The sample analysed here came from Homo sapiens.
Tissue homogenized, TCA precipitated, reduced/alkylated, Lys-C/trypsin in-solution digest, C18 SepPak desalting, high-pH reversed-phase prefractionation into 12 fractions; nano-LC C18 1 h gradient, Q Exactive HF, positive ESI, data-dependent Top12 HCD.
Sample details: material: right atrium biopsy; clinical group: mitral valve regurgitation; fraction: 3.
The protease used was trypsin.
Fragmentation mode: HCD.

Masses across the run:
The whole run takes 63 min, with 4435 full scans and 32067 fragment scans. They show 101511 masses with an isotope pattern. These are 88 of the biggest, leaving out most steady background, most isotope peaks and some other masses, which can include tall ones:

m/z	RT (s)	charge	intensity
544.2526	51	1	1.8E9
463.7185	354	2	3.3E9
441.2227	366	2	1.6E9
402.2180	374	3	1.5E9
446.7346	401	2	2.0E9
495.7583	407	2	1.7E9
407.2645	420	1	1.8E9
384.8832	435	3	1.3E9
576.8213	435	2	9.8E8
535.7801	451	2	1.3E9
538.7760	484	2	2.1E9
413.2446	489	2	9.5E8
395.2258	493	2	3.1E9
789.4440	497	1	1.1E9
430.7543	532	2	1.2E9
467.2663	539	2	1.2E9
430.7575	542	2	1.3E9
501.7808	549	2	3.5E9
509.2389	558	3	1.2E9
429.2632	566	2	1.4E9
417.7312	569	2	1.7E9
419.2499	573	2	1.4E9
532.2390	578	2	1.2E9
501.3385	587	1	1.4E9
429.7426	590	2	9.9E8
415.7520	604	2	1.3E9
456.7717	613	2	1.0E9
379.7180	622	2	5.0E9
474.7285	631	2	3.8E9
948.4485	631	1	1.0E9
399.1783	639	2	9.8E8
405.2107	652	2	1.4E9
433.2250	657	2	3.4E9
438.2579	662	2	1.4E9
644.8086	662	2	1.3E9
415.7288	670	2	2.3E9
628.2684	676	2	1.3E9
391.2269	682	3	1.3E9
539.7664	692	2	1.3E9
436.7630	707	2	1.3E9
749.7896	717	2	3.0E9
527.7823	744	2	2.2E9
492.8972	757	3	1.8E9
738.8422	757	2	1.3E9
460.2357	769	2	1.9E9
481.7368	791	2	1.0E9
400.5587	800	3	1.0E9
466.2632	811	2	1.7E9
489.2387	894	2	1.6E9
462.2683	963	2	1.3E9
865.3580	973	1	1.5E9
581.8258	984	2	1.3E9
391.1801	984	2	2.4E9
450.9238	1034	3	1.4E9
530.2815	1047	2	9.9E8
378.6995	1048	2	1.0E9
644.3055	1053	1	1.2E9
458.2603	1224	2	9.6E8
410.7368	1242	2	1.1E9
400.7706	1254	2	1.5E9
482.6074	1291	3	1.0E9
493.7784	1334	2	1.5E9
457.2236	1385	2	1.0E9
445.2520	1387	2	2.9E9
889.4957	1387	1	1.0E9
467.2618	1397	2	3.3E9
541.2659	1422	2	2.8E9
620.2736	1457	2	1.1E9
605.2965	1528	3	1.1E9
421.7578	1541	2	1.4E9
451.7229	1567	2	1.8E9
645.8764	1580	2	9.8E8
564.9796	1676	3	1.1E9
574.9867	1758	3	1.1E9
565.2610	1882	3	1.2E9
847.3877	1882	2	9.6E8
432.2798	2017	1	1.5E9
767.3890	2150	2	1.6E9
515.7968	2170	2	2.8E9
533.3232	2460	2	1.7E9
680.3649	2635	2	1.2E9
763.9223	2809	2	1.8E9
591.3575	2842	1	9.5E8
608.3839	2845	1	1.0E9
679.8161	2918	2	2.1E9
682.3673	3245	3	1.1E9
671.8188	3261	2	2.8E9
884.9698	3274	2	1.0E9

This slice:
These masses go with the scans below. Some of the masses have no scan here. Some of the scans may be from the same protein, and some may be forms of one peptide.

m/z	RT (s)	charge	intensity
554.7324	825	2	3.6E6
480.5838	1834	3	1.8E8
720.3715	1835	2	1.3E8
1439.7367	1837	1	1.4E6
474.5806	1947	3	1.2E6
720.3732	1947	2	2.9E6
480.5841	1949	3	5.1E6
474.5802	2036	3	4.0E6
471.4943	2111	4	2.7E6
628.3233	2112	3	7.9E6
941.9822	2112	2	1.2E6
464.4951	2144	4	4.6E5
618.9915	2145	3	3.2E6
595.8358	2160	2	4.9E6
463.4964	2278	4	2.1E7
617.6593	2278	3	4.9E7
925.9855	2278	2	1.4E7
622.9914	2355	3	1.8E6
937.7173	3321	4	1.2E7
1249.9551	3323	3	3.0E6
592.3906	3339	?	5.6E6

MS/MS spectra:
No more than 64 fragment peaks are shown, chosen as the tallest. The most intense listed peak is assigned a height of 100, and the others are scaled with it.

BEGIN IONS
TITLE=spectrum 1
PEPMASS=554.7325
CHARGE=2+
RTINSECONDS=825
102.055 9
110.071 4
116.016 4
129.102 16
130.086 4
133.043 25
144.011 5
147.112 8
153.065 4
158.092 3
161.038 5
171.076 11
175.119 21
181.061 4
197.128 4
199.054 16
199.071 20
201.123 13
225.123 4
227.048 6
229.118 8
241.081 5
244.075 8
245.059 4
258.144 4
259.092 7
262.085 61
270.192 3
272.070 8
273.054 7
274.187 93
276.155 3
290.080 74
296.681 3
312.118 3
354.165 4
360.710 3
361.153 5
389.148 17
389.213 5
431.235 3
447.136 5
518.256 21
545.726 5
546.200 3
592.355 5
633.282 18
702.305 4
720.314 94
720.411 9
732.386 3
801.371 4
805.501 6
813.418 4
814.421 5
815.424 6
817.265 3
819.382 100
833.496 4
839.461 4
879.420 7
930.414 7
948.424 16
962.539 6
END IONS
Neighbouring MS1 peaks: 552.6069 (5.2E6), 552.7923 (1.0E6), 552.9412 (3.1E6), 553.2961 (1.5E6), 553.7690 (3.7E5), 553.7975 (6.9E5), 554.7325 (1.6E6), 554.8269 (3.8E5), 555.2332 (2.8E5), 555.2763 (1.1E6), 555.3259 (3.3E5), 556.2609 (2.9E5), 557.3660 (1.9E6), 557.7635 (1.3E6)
Proposed peptide: C(cam)EVSDEN(deam)VR
Confidence: 99%
Lower-ranked matches: none
Peak annotations: [(102.055, "imm E"), (133.043, "a1"), (158.092, "y1-NH3"), (175.119, "y1"), (201.123, "internal EV-CO"), (229.118, "internal EV"), (262.085, "a2"), (272.070, "b2-H2O"), (274.187, "y2"), (290.080, "b2"), (361.153, "a3"), (389.148, "b3"), (389.213, "y3"), (447.136, "internal SDEN(deam)"), (518.256, "y4"), (545.726, "parent-H2O++"), (633.282, "y5"), (702.305, "y6-H2O"), (720.314, "y6"), (801.371, "y7-H2O"), (817.265, "b7-H2O"), (819.382, "y7"), (930.414, "y8-H2O"), (948.424, "y8")]

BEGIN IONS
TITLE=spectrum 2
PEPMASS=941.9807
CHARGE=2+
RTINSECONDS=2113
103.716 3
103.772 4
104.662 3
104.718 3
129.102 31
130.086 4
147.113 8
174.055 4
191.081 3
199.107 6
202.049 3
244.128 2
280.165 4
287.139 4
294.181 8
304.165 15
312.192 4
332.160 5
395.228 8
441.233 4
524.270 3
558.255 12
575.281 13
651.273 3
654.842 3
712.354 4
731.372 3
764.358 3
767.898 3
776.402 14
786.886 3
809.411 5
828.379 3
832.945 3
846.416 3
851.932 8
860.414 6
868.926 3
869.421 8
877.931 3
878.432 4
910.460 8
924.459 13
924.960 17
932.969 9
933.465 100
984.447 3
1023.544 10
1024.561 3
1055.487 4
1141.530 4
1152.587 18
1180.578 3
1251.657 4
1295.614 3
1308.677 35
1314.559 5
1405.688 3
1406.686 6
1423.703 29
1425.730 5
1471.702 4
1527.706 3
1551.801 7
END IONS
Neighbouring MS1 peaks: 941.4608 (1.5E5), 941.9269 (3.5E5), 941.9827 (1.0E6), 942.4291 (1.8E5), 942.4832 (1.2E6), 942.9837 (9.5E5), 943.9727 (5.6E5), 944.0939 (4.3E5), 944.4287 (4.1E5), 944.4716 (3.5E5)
Proposed peptide: W(diox)LKDGVELTREETFK
Confidence: 90%
Lower-ranked matches: none
Peak annotations: [(129.102, "y1-H2O"), (130.086, "y1-NH3"), (147.113, "y1"), (191.081, "a1"), (244.128, "internal KD"), (294.181, "y2"), (304.165, "a2"), (332.160, "b2"), (395.228, "y3"), (524.270, "y4"), (558.255, "b4-NH3"), (575.281, "b4"), (654.842, "y11++"), (712.354, "y12++"), (731.372, "b6"), (776.402, "y13++"), (786.886, "b13-NH3++"), (809.411, "y6"), (832.945, "y14++"), (860.414, "b7"), (868.926, "b14++"), (910.460, "y7"), (932.969, "parent-H2O++"), (933.465, "parent-NH3++"), (1023.544, "y8"), (1152.587, "y9"), (1251.657, "y10"), (1308.677, "y11"), (1405.688, "y12-H2O"), (1406.686, "y12-NH3"), (1423.703, "y12"), (1471.702, "b12-NH3"), (1551.801, "y13")]

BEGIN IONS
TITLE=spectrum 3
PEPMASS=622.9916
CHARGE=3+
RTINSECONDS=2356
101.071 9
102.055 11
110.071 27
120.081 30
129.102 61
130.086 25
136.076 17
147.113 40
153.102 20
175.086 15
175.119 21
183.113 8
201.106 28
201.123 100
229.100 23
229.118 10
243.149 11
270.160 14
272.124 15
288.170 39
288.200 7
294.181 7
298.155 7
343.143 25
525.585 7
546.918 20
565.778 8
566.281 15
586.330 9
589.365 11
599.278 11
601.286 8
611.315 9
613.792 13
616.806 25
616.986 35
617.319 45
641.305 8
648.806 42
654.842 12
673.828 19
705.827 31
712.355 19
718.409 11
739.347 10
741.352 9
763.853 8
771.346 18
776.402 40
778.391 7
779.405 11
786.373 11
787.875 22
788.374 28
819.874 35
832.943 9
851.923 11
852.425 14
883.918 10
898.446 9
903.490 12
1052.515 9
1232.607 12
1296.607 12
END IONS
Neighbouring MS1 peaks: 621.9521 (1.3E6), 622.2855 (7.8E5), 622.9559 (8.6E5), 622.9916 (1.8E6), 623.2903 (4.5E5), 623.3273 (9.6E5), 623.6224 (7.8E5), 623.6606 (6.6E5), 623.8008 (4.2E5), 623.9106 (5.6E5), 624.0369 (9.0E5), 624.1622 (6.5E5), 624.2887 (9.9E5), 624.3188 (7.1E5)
Proposed peptide: W(ox)LKDGVELTREETFK
Confidence: 40%
Lower-ranked matches: none
Peak annotations: [(102.055, "imm E"), (120.081, "imm F"), (129.102, "y1-H2O"), (130.086, "y1-NH3"), (147.113, "y1"), (175.086, "a1"), (272.124, "internal DGV"), (288.170, "a2"), (294.181, "y2"), (298.155, "b2-H2O"), (599.278, "b5-NH3"), (616.986, "parent-H2O+++"), (617.319, "parent-NH3+++"), (654.842, "y11++"), (712.355, "y12++"), (776.402, "y13++"), (778.391, "b13-H2O++"), (832.943, "y14++"), (851.923, "b14-H2O++"), (852.425, "b14-H2O++ M+1")]

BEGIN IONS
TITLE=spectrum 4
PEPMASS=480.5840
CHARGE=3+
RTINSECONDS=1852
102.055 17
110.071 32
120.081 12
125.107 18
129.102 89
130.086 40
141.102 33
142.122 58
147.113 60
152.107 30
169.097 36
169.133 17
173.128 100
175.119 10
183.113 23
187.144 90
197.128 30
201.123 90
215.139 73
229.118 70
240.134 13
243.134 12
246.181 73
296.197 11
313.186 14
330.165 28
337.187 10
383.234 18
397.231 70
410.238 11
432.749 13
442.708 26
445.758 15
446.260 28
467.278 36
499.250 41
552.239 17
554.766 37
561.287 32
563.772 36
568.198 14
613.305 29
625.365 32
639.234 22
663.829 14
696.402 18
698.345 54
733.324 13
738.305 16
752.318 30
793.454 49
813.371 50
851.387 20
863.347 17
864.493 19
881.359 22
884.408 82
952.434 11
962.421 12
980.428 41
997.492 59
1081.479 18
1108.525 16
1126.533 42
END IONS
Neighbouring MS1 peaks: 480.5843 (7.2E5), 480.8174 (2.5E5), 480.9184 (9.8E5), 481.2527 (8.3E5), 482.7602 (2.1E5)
Proposed peptide: LTVELADHDAEVK
Confidence: 99%
Lower-ranked matches: none
Peak annotations: [(102.055, "imm E"), (110.071, "imm H"), (129.102, "y1-H2O"), (130.086, "y1-NH3"), (147.113, "y1"), (173.128, "internal TV-CO"), (183.113, "internal TV-H2O"), (187.144, "a2"), (197.128, "b2-H2O"), (201.123, "internal TV"), (215.139, "b2"), (229.118, "internal VE"), (243.134, "internal EL"), (246.181, "y2"), (296.197, "b3-H2O"), (330.165, "internal TVE"), (442.708, "y8++"), (446.260, "y4"), (499.250, "y9++"), (554.766, "y10-H2O++"), (561.287, "y5"), (563.772, "y10++"), (613.305, "y11++"), (663.829, "y12++"), (698.345, "y6"), (813.371, "y7"), (884.408, "y8"), (997.492, "y9"), (1108.525, "y10-H2O"), (1126.533, "y10")]

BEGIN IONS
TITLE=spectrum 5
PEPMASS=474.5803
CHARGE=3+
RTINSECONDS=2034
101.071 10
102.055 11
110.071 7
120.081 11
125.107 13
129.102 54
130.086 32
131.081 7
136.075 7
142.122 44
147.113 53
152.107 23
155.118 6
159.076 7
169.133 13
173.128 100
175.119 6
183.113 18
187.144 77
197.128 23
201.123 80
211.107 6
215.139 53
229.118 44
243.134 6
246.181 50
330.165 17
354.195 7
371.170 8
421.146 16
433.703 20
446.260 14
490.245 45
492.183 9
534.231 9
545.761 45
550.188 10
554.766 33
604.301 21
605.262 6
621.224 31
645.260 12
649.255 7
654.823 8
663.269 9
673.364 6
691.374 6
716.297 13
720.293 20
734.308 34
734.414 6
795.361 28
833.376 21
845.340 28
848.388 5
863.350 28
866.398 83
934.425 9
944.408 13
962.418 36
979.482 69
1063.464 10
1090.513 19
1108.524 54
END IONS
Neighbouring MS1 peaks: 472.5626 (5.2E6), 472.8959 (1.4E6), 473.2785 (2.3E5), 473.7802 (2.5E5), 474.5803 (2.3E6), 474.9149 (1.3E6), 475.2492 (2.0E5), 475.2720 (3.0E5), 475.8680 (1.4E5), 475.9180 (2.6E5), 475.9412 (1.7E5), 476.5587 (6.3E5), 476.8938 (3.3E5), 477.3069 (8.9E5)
Proposed peptide: LTVELAD(-h2o)HDAEVK
Confidence: 45%
Lower-ranked matches: LTVELADHD(-h2o)AEVK (confidence 45%)
Peak annotations under the best match: [(102.055, "imm E"), (110.071, "imm H"), (129.102, "y1-H2O"), (130.086, "y1-NH3"), (147.113, "y1"), (173.128, "internal TV-CO"), (183.113, "internal TV-H2O"), (187.144, "a2"), (197.128, "b2-H2O"), (201.123, "internal TV"), (211.107, "internal VE-H2O"), (215.139, "b2"), (229.118, "internal VE"), (243.134, "internal EL"), (246.181, "y2"), (330.165, "internal TVE"), (421.146, "internal AD(-h2o)HD"), (433.703, "y8++"), (446.260, "y4"), (490.245, "y9++"), (545.761, "y10-H2O++"), (554.766, "y10++"), (604.301, "y11++"), (654.823, "y12++"), (795.361, "y7"), (848.388, "y8-H2O"), (866.398, "y8"), (979.482, "y9"), (1090.513, "y10-H2O"), (1108.524, "y10")]

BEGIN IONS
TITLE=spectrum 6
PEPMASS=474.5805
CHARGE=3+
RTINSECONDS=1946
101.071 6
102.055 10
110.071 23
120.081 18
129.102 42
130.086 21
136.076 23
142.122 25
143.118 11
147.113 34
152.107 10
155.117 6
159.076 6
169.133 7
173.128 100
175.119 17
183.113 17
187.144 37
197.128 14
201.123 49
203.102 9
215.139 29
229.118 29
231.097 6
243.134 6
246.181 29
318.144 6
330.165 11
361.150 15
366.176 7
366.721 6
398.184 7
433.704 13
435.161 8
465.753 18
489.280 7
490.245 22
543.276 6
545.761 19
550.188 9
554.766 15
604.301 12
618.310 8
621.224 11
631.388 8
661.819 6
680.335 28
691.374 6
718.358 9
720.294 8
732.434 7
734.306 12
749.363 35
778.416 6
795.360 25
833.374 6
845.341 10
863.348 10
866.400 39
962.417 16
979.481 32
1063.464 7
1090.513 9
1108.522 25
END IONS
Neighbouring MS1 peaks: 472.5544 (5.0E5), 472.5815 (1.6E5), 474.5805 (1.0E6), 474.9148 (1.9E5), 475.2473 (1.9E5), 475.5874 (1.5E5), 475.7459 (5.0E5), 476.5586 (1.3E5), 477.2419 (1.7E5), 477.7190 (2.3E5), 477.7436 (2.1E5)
Against scan 4, the neutral mass is about 18.01 Da lighter. The peaks in common include that scan's b2, y1 and y2. Shifted by that mass, divided by the ion's charge: that scan's y5 to 543.276, y6 to 680.335, y7 to 795.360, y8 to 866.400, y8++ to 433.704.
Proposed peptide: LTVELADHD(-h2o)AEVK
Confidence: 70%
Lower-ranked matches: LTVELADHDAE(-h2o)VK (confidence 15%)
Peak annotations under the best match: [(102.055, "imm E"), (110.071, "imm H"), (129.102, "y1-H2O"), (130.086, "y1-NH3"), (147.113, "y1"), (173.128, "internal TV-CO"), (183.113, "internal TV-H2O"), (187.144, "a2"), (197.128, "b2-H2O"), (201.123, "internal TV"), (215.139, "b2"), (229.118, "internal VE"), (243.134, "internal EL"), (246.181, "y2"), (330.165, "internal TVE"), (398.184, "y7++"), (433.704, "y8++"), (435.161, "internal HD(-h2o)AE"), (490.245, "y9++"), (543.276, "y5"), (545.761, "y10-H2O++"), (554.766, "y10++"), (604.301, "y11++"), (680.335, "y6"), (795.360, "y7"), (866.400, "y8"), (979.481, "y9"), (1090.513, "y10-H2O"), (1108.522, "y10")]

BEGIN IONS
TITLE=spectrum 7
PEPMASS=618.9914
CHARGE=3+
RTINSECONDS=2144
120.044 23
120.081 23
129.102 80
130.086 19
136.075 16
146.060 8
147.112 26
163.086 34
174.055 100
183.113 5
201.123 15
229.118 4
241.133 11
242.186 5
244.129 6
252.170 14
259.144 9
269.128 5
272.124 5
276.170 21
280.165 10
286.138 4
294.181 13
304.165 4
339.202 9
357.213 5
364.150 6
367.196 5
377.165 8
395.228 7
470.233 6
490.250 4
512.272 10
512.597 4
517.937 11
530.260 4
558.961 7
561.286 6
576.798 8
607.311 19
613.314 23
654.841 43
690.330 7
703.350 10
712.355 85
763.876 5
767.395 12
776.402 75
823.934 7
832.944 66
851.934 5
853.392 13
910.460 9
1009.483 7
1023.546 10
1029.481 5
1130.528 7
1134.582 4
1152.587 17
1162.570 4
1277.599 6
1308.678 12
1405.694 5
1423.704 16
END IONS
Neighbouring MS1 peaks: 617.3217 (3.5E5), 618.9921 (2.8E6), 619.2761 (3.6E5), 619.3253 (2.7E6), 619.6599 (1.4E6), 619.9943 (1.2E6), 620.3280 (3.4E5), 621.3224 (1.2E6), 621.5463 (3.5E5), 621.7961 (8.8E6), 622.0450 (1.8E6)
Compared with scan 2, this peptide measures about 27.99 Da lighter. Recurring here: that scan's y8, y9, y11, y11++, y12, y12++, y13++ and y14++. Shifted by that mass: that scan's b2 to 304.165.
Proposed peptide: W(kyn)LKDGVELTREETFK
Confidence: 90%
Lower-ranked matches: none
Peak annotations: [(120.081, "imm F"), (129.102, "y1-H2O"), (130.086, "y1-NH3"), (147.112, "y1"), (163.086, "a1"), (201.123, "internal VE-CO"), (229.118, "internal VE"), (242.186, "internal LK"), (244.129, "internal KD"), (272.124, "internal DGV"), (276.170, "a2"), (286.138, "internal GVE"), (294.181, "y2"), (304.165, "b2"), (357.213, "internal LKD"), (395.228, "y3"), (512.272, "y8++"), (517.937, "y13+++"), (530.260, "b4-NH3"), (576.798, "y9++"), (613.314, "parent-NH3+++"), (654.841, "y11++"), (703.350, "y12-H2O++"), (712.355, "y12++"), (767.395, "y13-H2O++"), (776.402, "y13++"), (823.934, "y14-H2O++"), (832.944, "y14++"), (910.460, "y7"), (1023.546, "y8"), (1134.582, "y9-H2O"), (1152.587, "y9"), (1308.678, "y11"), (1405.694, "y12-H2O"), (1423.704, "y12")]

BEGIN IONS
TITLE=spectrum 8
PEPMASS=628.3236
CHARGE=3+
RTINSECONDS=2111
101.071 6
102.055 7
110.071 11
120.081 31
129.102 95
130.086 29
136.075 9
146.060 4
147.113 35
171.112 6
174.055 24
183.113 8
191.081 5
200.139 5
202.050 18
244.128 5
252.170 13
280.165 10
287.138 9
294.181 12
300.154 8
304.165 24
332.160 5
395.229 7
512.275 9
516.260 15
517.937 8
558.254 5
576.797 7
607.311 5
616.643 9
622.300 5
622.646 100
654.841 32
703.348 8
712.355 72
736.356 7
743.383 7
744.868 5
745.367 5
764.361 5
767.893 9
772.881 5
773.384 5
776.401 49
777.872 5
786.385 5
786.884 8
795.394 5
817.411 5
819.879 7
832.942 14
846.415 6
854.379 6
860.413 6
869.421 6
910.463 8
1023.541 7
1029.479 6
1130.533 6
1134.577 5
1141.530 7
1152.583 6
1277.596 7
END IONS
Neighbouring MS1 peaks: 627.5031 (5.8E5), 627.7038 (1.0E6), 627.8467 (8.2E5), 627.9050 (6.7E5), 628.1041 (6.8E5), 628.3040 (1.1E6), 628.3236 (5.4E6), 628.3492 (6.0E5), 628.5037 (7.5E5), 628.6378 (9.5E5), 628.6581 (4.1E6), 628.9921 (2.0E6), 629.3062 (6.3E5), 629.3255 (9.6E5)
The same neutral mass as scan 2, at another charge and at about the same time. Shared peaks include scan 2's y3, y7, y8, y9, y11++, y12++, y13++ and y14++.
Proposed peptide: W(diox)LKDGVELTREETFK
Confidence: 90%
Lower-ranked matches: none
Peak annotations: [(102.055, "imm E"), (120.081, "imm F"), (129.102, "y1-H2O"), (130.086, "y1-NH3"), (147.113, "y1"), (191.081, "a1"), (244.128, "internal KD"), (294.181, "y2"), (304.165, "a2"), (332.160, "b2"), (395.229, "y3"), (512.275, "y8++"), (517.937, "y13+++"), (558.254, "b4-NH3"), (576.797, "y9++"), (607.311, "b10-NH3++"), (622.646, "parent-NH3+++"), (654.841, "y11++"), (703.348, "y12-H2O++"), (712.355, "y12++"), (736.356, "b12-NH3++"), (744.868, "b12++"), (745.367, "b12++ M+1"), (767.893, "y13-NH3++"), (776.401, "y13++"), (786.385, "b13-H2O++"), (786.884, "b13-NH3++"), (795.394, "b13++"), (832.942, "y14++"), (860.413, "b7"), (910.463, "y7"), (1023.541, "y8"), (1134.577, "y9-H2O"), (1152.583, "y9")]

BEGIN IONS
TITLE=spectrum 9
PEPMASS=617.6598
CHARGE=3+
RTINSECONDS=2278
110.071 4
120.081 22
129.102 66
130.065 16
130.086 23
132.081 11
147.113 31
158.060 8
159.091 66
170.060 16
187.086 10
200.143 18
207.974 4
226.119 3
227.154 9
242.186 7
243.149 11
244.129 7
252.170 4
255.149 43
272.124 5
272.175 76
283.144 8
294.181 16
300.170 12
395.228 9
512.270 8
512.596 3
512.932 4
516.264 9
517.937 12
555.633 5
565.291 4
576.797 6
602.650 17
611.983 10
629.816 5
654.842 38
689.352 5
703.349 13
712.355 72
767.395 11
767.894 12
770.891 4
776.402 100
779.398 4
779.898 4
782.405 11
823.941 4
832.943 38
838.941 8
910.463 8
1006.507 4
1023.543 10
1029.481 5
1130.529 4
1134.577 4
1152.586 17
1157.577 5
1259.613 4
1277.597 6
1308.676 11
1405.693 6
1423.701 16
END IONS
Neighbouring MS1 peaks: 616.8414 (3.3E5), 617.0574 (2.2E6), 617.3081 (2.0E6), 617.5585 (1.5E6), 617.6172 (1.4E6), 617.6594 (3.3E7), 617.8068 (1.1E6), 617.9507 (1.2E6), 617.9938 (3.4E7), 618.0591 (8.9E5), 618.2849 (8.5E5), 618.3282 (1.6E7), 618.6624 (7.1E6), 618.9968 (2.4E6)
Relative to scan 7, this peptide measures about 3.99 Da lighter. Recurring here: that scan's y9++, y11, y11++, y12, y12++, y13++, y13+++ and y14++. Moved by the same mass: scan 7's b2 to 300.170.
Proposed peptide: WLKDGVELTREETFK
Confidence: 99%
Lower-ranked matches: none
Peak annotations: [(120.081, "imm F"), (129.102, "y1-H2O"), (130.086, "y1-NH3"), (147.113, "y1"), (159.091, "imm W"), (242.186, "internal LK"), (244.129, "internal KD"), (272.124, "internal DGV"), (272.175, "a2"), (294.181, "y2"), (300.170, "b2"), (395.228, "y3"), (517.937, "y13+++"), (555.633, "y14+++"), (576.797, "y9++"), (611.983, "parent-NH3+++"), (654.842, "y11++"), (703.349, "y12-H2O++"), (712.355, "y12++"), (767.395, "y13-H2O++"), (767.894, "y13-NH3++"), (770.891, "b13-NH3++"), (776.402, "y13++"), (779.398, "b13++"), (779.898, "b13++ M+1"), (823.941, "y14-H2O++"), (832.943, "y14++"), (910.463, "y7"), (1023.543, "y8"), (1134.577, "y9-H2O"), (1152.586, "y9"), (1308.676, "y11"), (1405.693, "y12-H2O"), (1423.701, "y12")]

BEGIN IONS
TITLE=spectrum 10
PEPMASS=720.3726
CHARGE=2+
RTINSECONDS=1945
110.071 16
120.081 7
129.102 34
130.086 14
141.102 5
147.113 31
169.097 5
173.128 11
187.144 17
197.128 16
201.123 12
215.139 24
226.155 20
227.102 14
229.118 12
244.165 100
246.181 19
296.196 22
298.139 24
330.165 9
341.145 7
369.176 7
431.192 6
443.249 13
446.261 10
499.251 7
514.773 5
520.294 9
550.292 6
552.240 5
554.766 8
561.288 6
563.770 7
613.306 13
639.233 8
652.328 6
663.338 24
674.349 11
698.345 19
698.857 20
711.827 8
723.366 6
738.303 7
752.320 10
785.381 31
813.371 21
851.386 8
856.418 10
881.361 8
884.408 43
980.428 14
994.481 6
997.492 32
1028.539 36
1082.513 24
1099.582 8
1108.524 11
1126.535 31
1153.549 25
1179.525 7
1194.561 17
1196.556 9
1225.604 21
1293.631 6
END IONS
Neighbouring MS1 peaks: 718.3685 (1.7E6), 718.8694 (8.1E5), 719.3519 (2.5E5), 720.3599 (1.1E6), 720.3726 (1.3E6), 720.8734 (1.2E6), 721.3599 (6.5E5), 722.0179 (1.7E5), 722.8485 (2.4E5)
Same neutral mass as scan 4, at another charge, but 2 min later. Recurring here: that scan's y6, y7, y8, y9, y9++, y10, y10++ and y11++.
Proposed peptide: LTVELADHDAEVK
Confidence: 99%
Lower-ranked matches: none
Peak annotations: [(110.071, "imm H"), (129.102, "y1-H2O"), (130.086, "y1-NH3"), (147.113, "y1"), (173.128, "internal TV-CO"), (187.144, "a2"), (197.128, "b2-H2O"), (201.123, "internal TV"), (215.139, "b2"), (229.118, "internal VE"), (246.181, "y2"), (296.196, "b3-H2O"), (330.165, "internal TVE"), (443.249, "b4"), (446.261, "y4"), (499.251, "y9++"), (554.766, "y10-H2O++"), (561.288, "y5"), (563.770, "y10++"), (613.306, "y11++"), (698.345, "y6"), (813.371, "y7"), (884.408, "y8"), (994.481, "b9"), (997.492, "y9"), (1108.524, "y10-H2O"), (1126.535, "y10"), (1194.561, "b11"), (1225.604, "y11"), (1293.631, "b12")]

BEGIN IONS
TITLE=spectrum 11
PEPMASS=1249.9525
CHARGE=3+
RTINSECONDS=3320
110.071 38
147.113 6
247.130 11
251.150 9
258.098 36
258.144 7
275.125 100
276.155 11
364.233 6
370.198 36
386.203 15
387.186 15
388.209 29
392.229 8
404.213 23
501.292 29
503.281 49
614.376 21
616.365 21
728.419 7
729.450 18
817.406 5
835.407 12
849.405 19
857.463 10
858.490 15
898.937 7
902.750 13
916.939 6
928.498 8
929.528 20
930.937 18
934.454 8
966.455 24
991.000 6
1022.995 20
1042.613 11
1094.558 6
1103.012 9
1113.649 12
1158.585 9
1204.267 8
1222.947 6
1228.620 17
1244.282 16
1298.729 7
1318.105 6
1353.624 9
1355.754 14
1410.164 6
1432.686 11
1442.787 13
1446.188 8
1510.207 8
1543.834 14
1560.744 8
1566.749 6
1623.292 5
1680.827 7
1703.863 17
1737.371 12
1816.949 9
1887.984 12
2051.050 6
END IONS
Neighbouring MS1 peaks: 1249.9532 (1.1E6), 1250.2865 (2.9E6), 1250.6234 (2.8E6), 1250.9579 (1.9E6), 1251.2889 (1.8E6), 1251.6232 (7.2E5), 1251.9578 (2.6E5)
Proposed peptide: HHLIINEAM(ox)LEDAGHYALC(cam)TSGGQALAELIVQEK
Confidence: 99%
Lower-ranked matches: none
Peak annotations: [(110.071, "imm H"), (147.113, "y1"), (247.130, "a2"), (251.150, "b4++"), (258.144, "y2-H2O"), (275.125, "b2"), (276.155, "y2"), (364.233, "internal HLI"), (370.198, "b3-H2O"), (386.203, "y3-H2O"), (387.186, "y3-NH3"), (388.209, "b3"), (404.213, "y3"), (501.292, "b4"), (503.281, "y4"), (614.376, "b5"), (616.365, "y5"), (728.419, "b6"), (729.450, "y6"), (849.405, "b15++"), (857.463, "b7"), (858.490, "y7"), (928.498, "b8"), (929.528, "y8"), (930.937, "b16++"), (966.455, "b17++"), (1022.995, "b18++"), (1042.613, "y9"), (1094.558, "y20++"), (1103.012, "b19++"), (1113.649, "y10"), (1158.585, "y22++"), (1204.267, "y33+++"), (1228.620, "parent-CH4SO+++"), (1244.282, "parent-NH3+++"), (1298.729, "y12"), (1318.105, "b24++"), (1353.624, "b25++"), (1355.754, "y13"), (1410.164, "b26++"), (1432.686, "b12"), (1442.787, "y14"), (1446.188, "y27++"), (1510.207, "b28++"), (1543.834, "y15"), (1560.744, "b14"), (1566.749, "b29++"), (1623.292, "b30++"), (1680.827, "y31++"), (1703.863, "y16"), (1737.371, "y32++"), (1816.949, "y17"), (1887.984, "y18"), (2051.050, "y19")]

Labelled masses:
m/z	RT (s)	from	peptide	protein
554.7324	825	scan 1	C(cam)EVSDEN(deam)VR	MYBPC3
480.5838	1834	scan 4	LTVELADHDAEVK	MYBPC3
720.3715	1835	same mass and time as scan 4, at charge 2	LTVELADHDAEVK	MYBPC3
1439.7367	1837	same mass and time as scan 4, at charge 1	LTVELADHDAEVK	MYBPC3
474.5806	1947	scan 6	LTVELADHD(-h2o)AEVK (site uncertain)	MYBPC3
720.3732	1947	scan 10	LTVELADHDAEVK	MYBPC3
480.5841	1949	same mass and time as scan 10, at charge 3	LTVELADHDAEVK	MYBPC3
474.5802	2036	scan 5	LTVELAD(-h2o)HDAEVK (site uncertain)	MYBPC3
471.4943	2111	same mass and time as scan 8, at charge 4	W(diox)LKDGVELTREETFK	MYBPC3
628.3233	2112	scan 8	W(diox)LKDGVELTREETFK	MYBPC3
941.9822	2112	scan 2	W(diox)LKDGVELTREETFK	MYBPC3
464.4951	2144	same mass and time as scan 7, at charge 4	W(kyn)LKDGVELTREETFK	MYBPC3
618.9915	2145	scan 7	W(kyn)LKDGVELTREETFK	MYBPC3
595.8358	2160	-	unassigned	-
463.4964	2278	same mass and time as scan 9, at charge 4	WLKDGVELTREETFK	MYBPC3
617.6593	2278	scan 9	WLKDGVELTREETFK	MYBPC3
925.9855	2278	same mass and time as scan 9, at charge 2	WLKDGVELTREETFK	MYBPC3
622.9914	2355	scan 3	W(ox)LKDGVELTREETFK (only a guess)	MYBPC3, if the peptide is right
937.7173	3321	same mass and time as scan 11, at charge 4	HHLIINEAM(ox)LEDAGHYALC(cam)TSGGQALAELIVQEK	MYBPC3
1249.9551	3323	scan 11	HHLIINEAM(ox)LEDAGHYALC(cam)TSGGQALAELIVQEK	MYBPC3
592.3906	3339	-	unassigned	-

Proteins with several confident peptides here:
- Scans 1, 2, 4, 5, 6, 7, 8, 9, 10 and 11: 4 peptides of Myosin-binding protein C, cardiac-type (MYBPC3, Q14896). These scans cover residues 383-395, 486-500, 510-543 and 566-574 of its 1274 residues. Scan 3 may belong here too.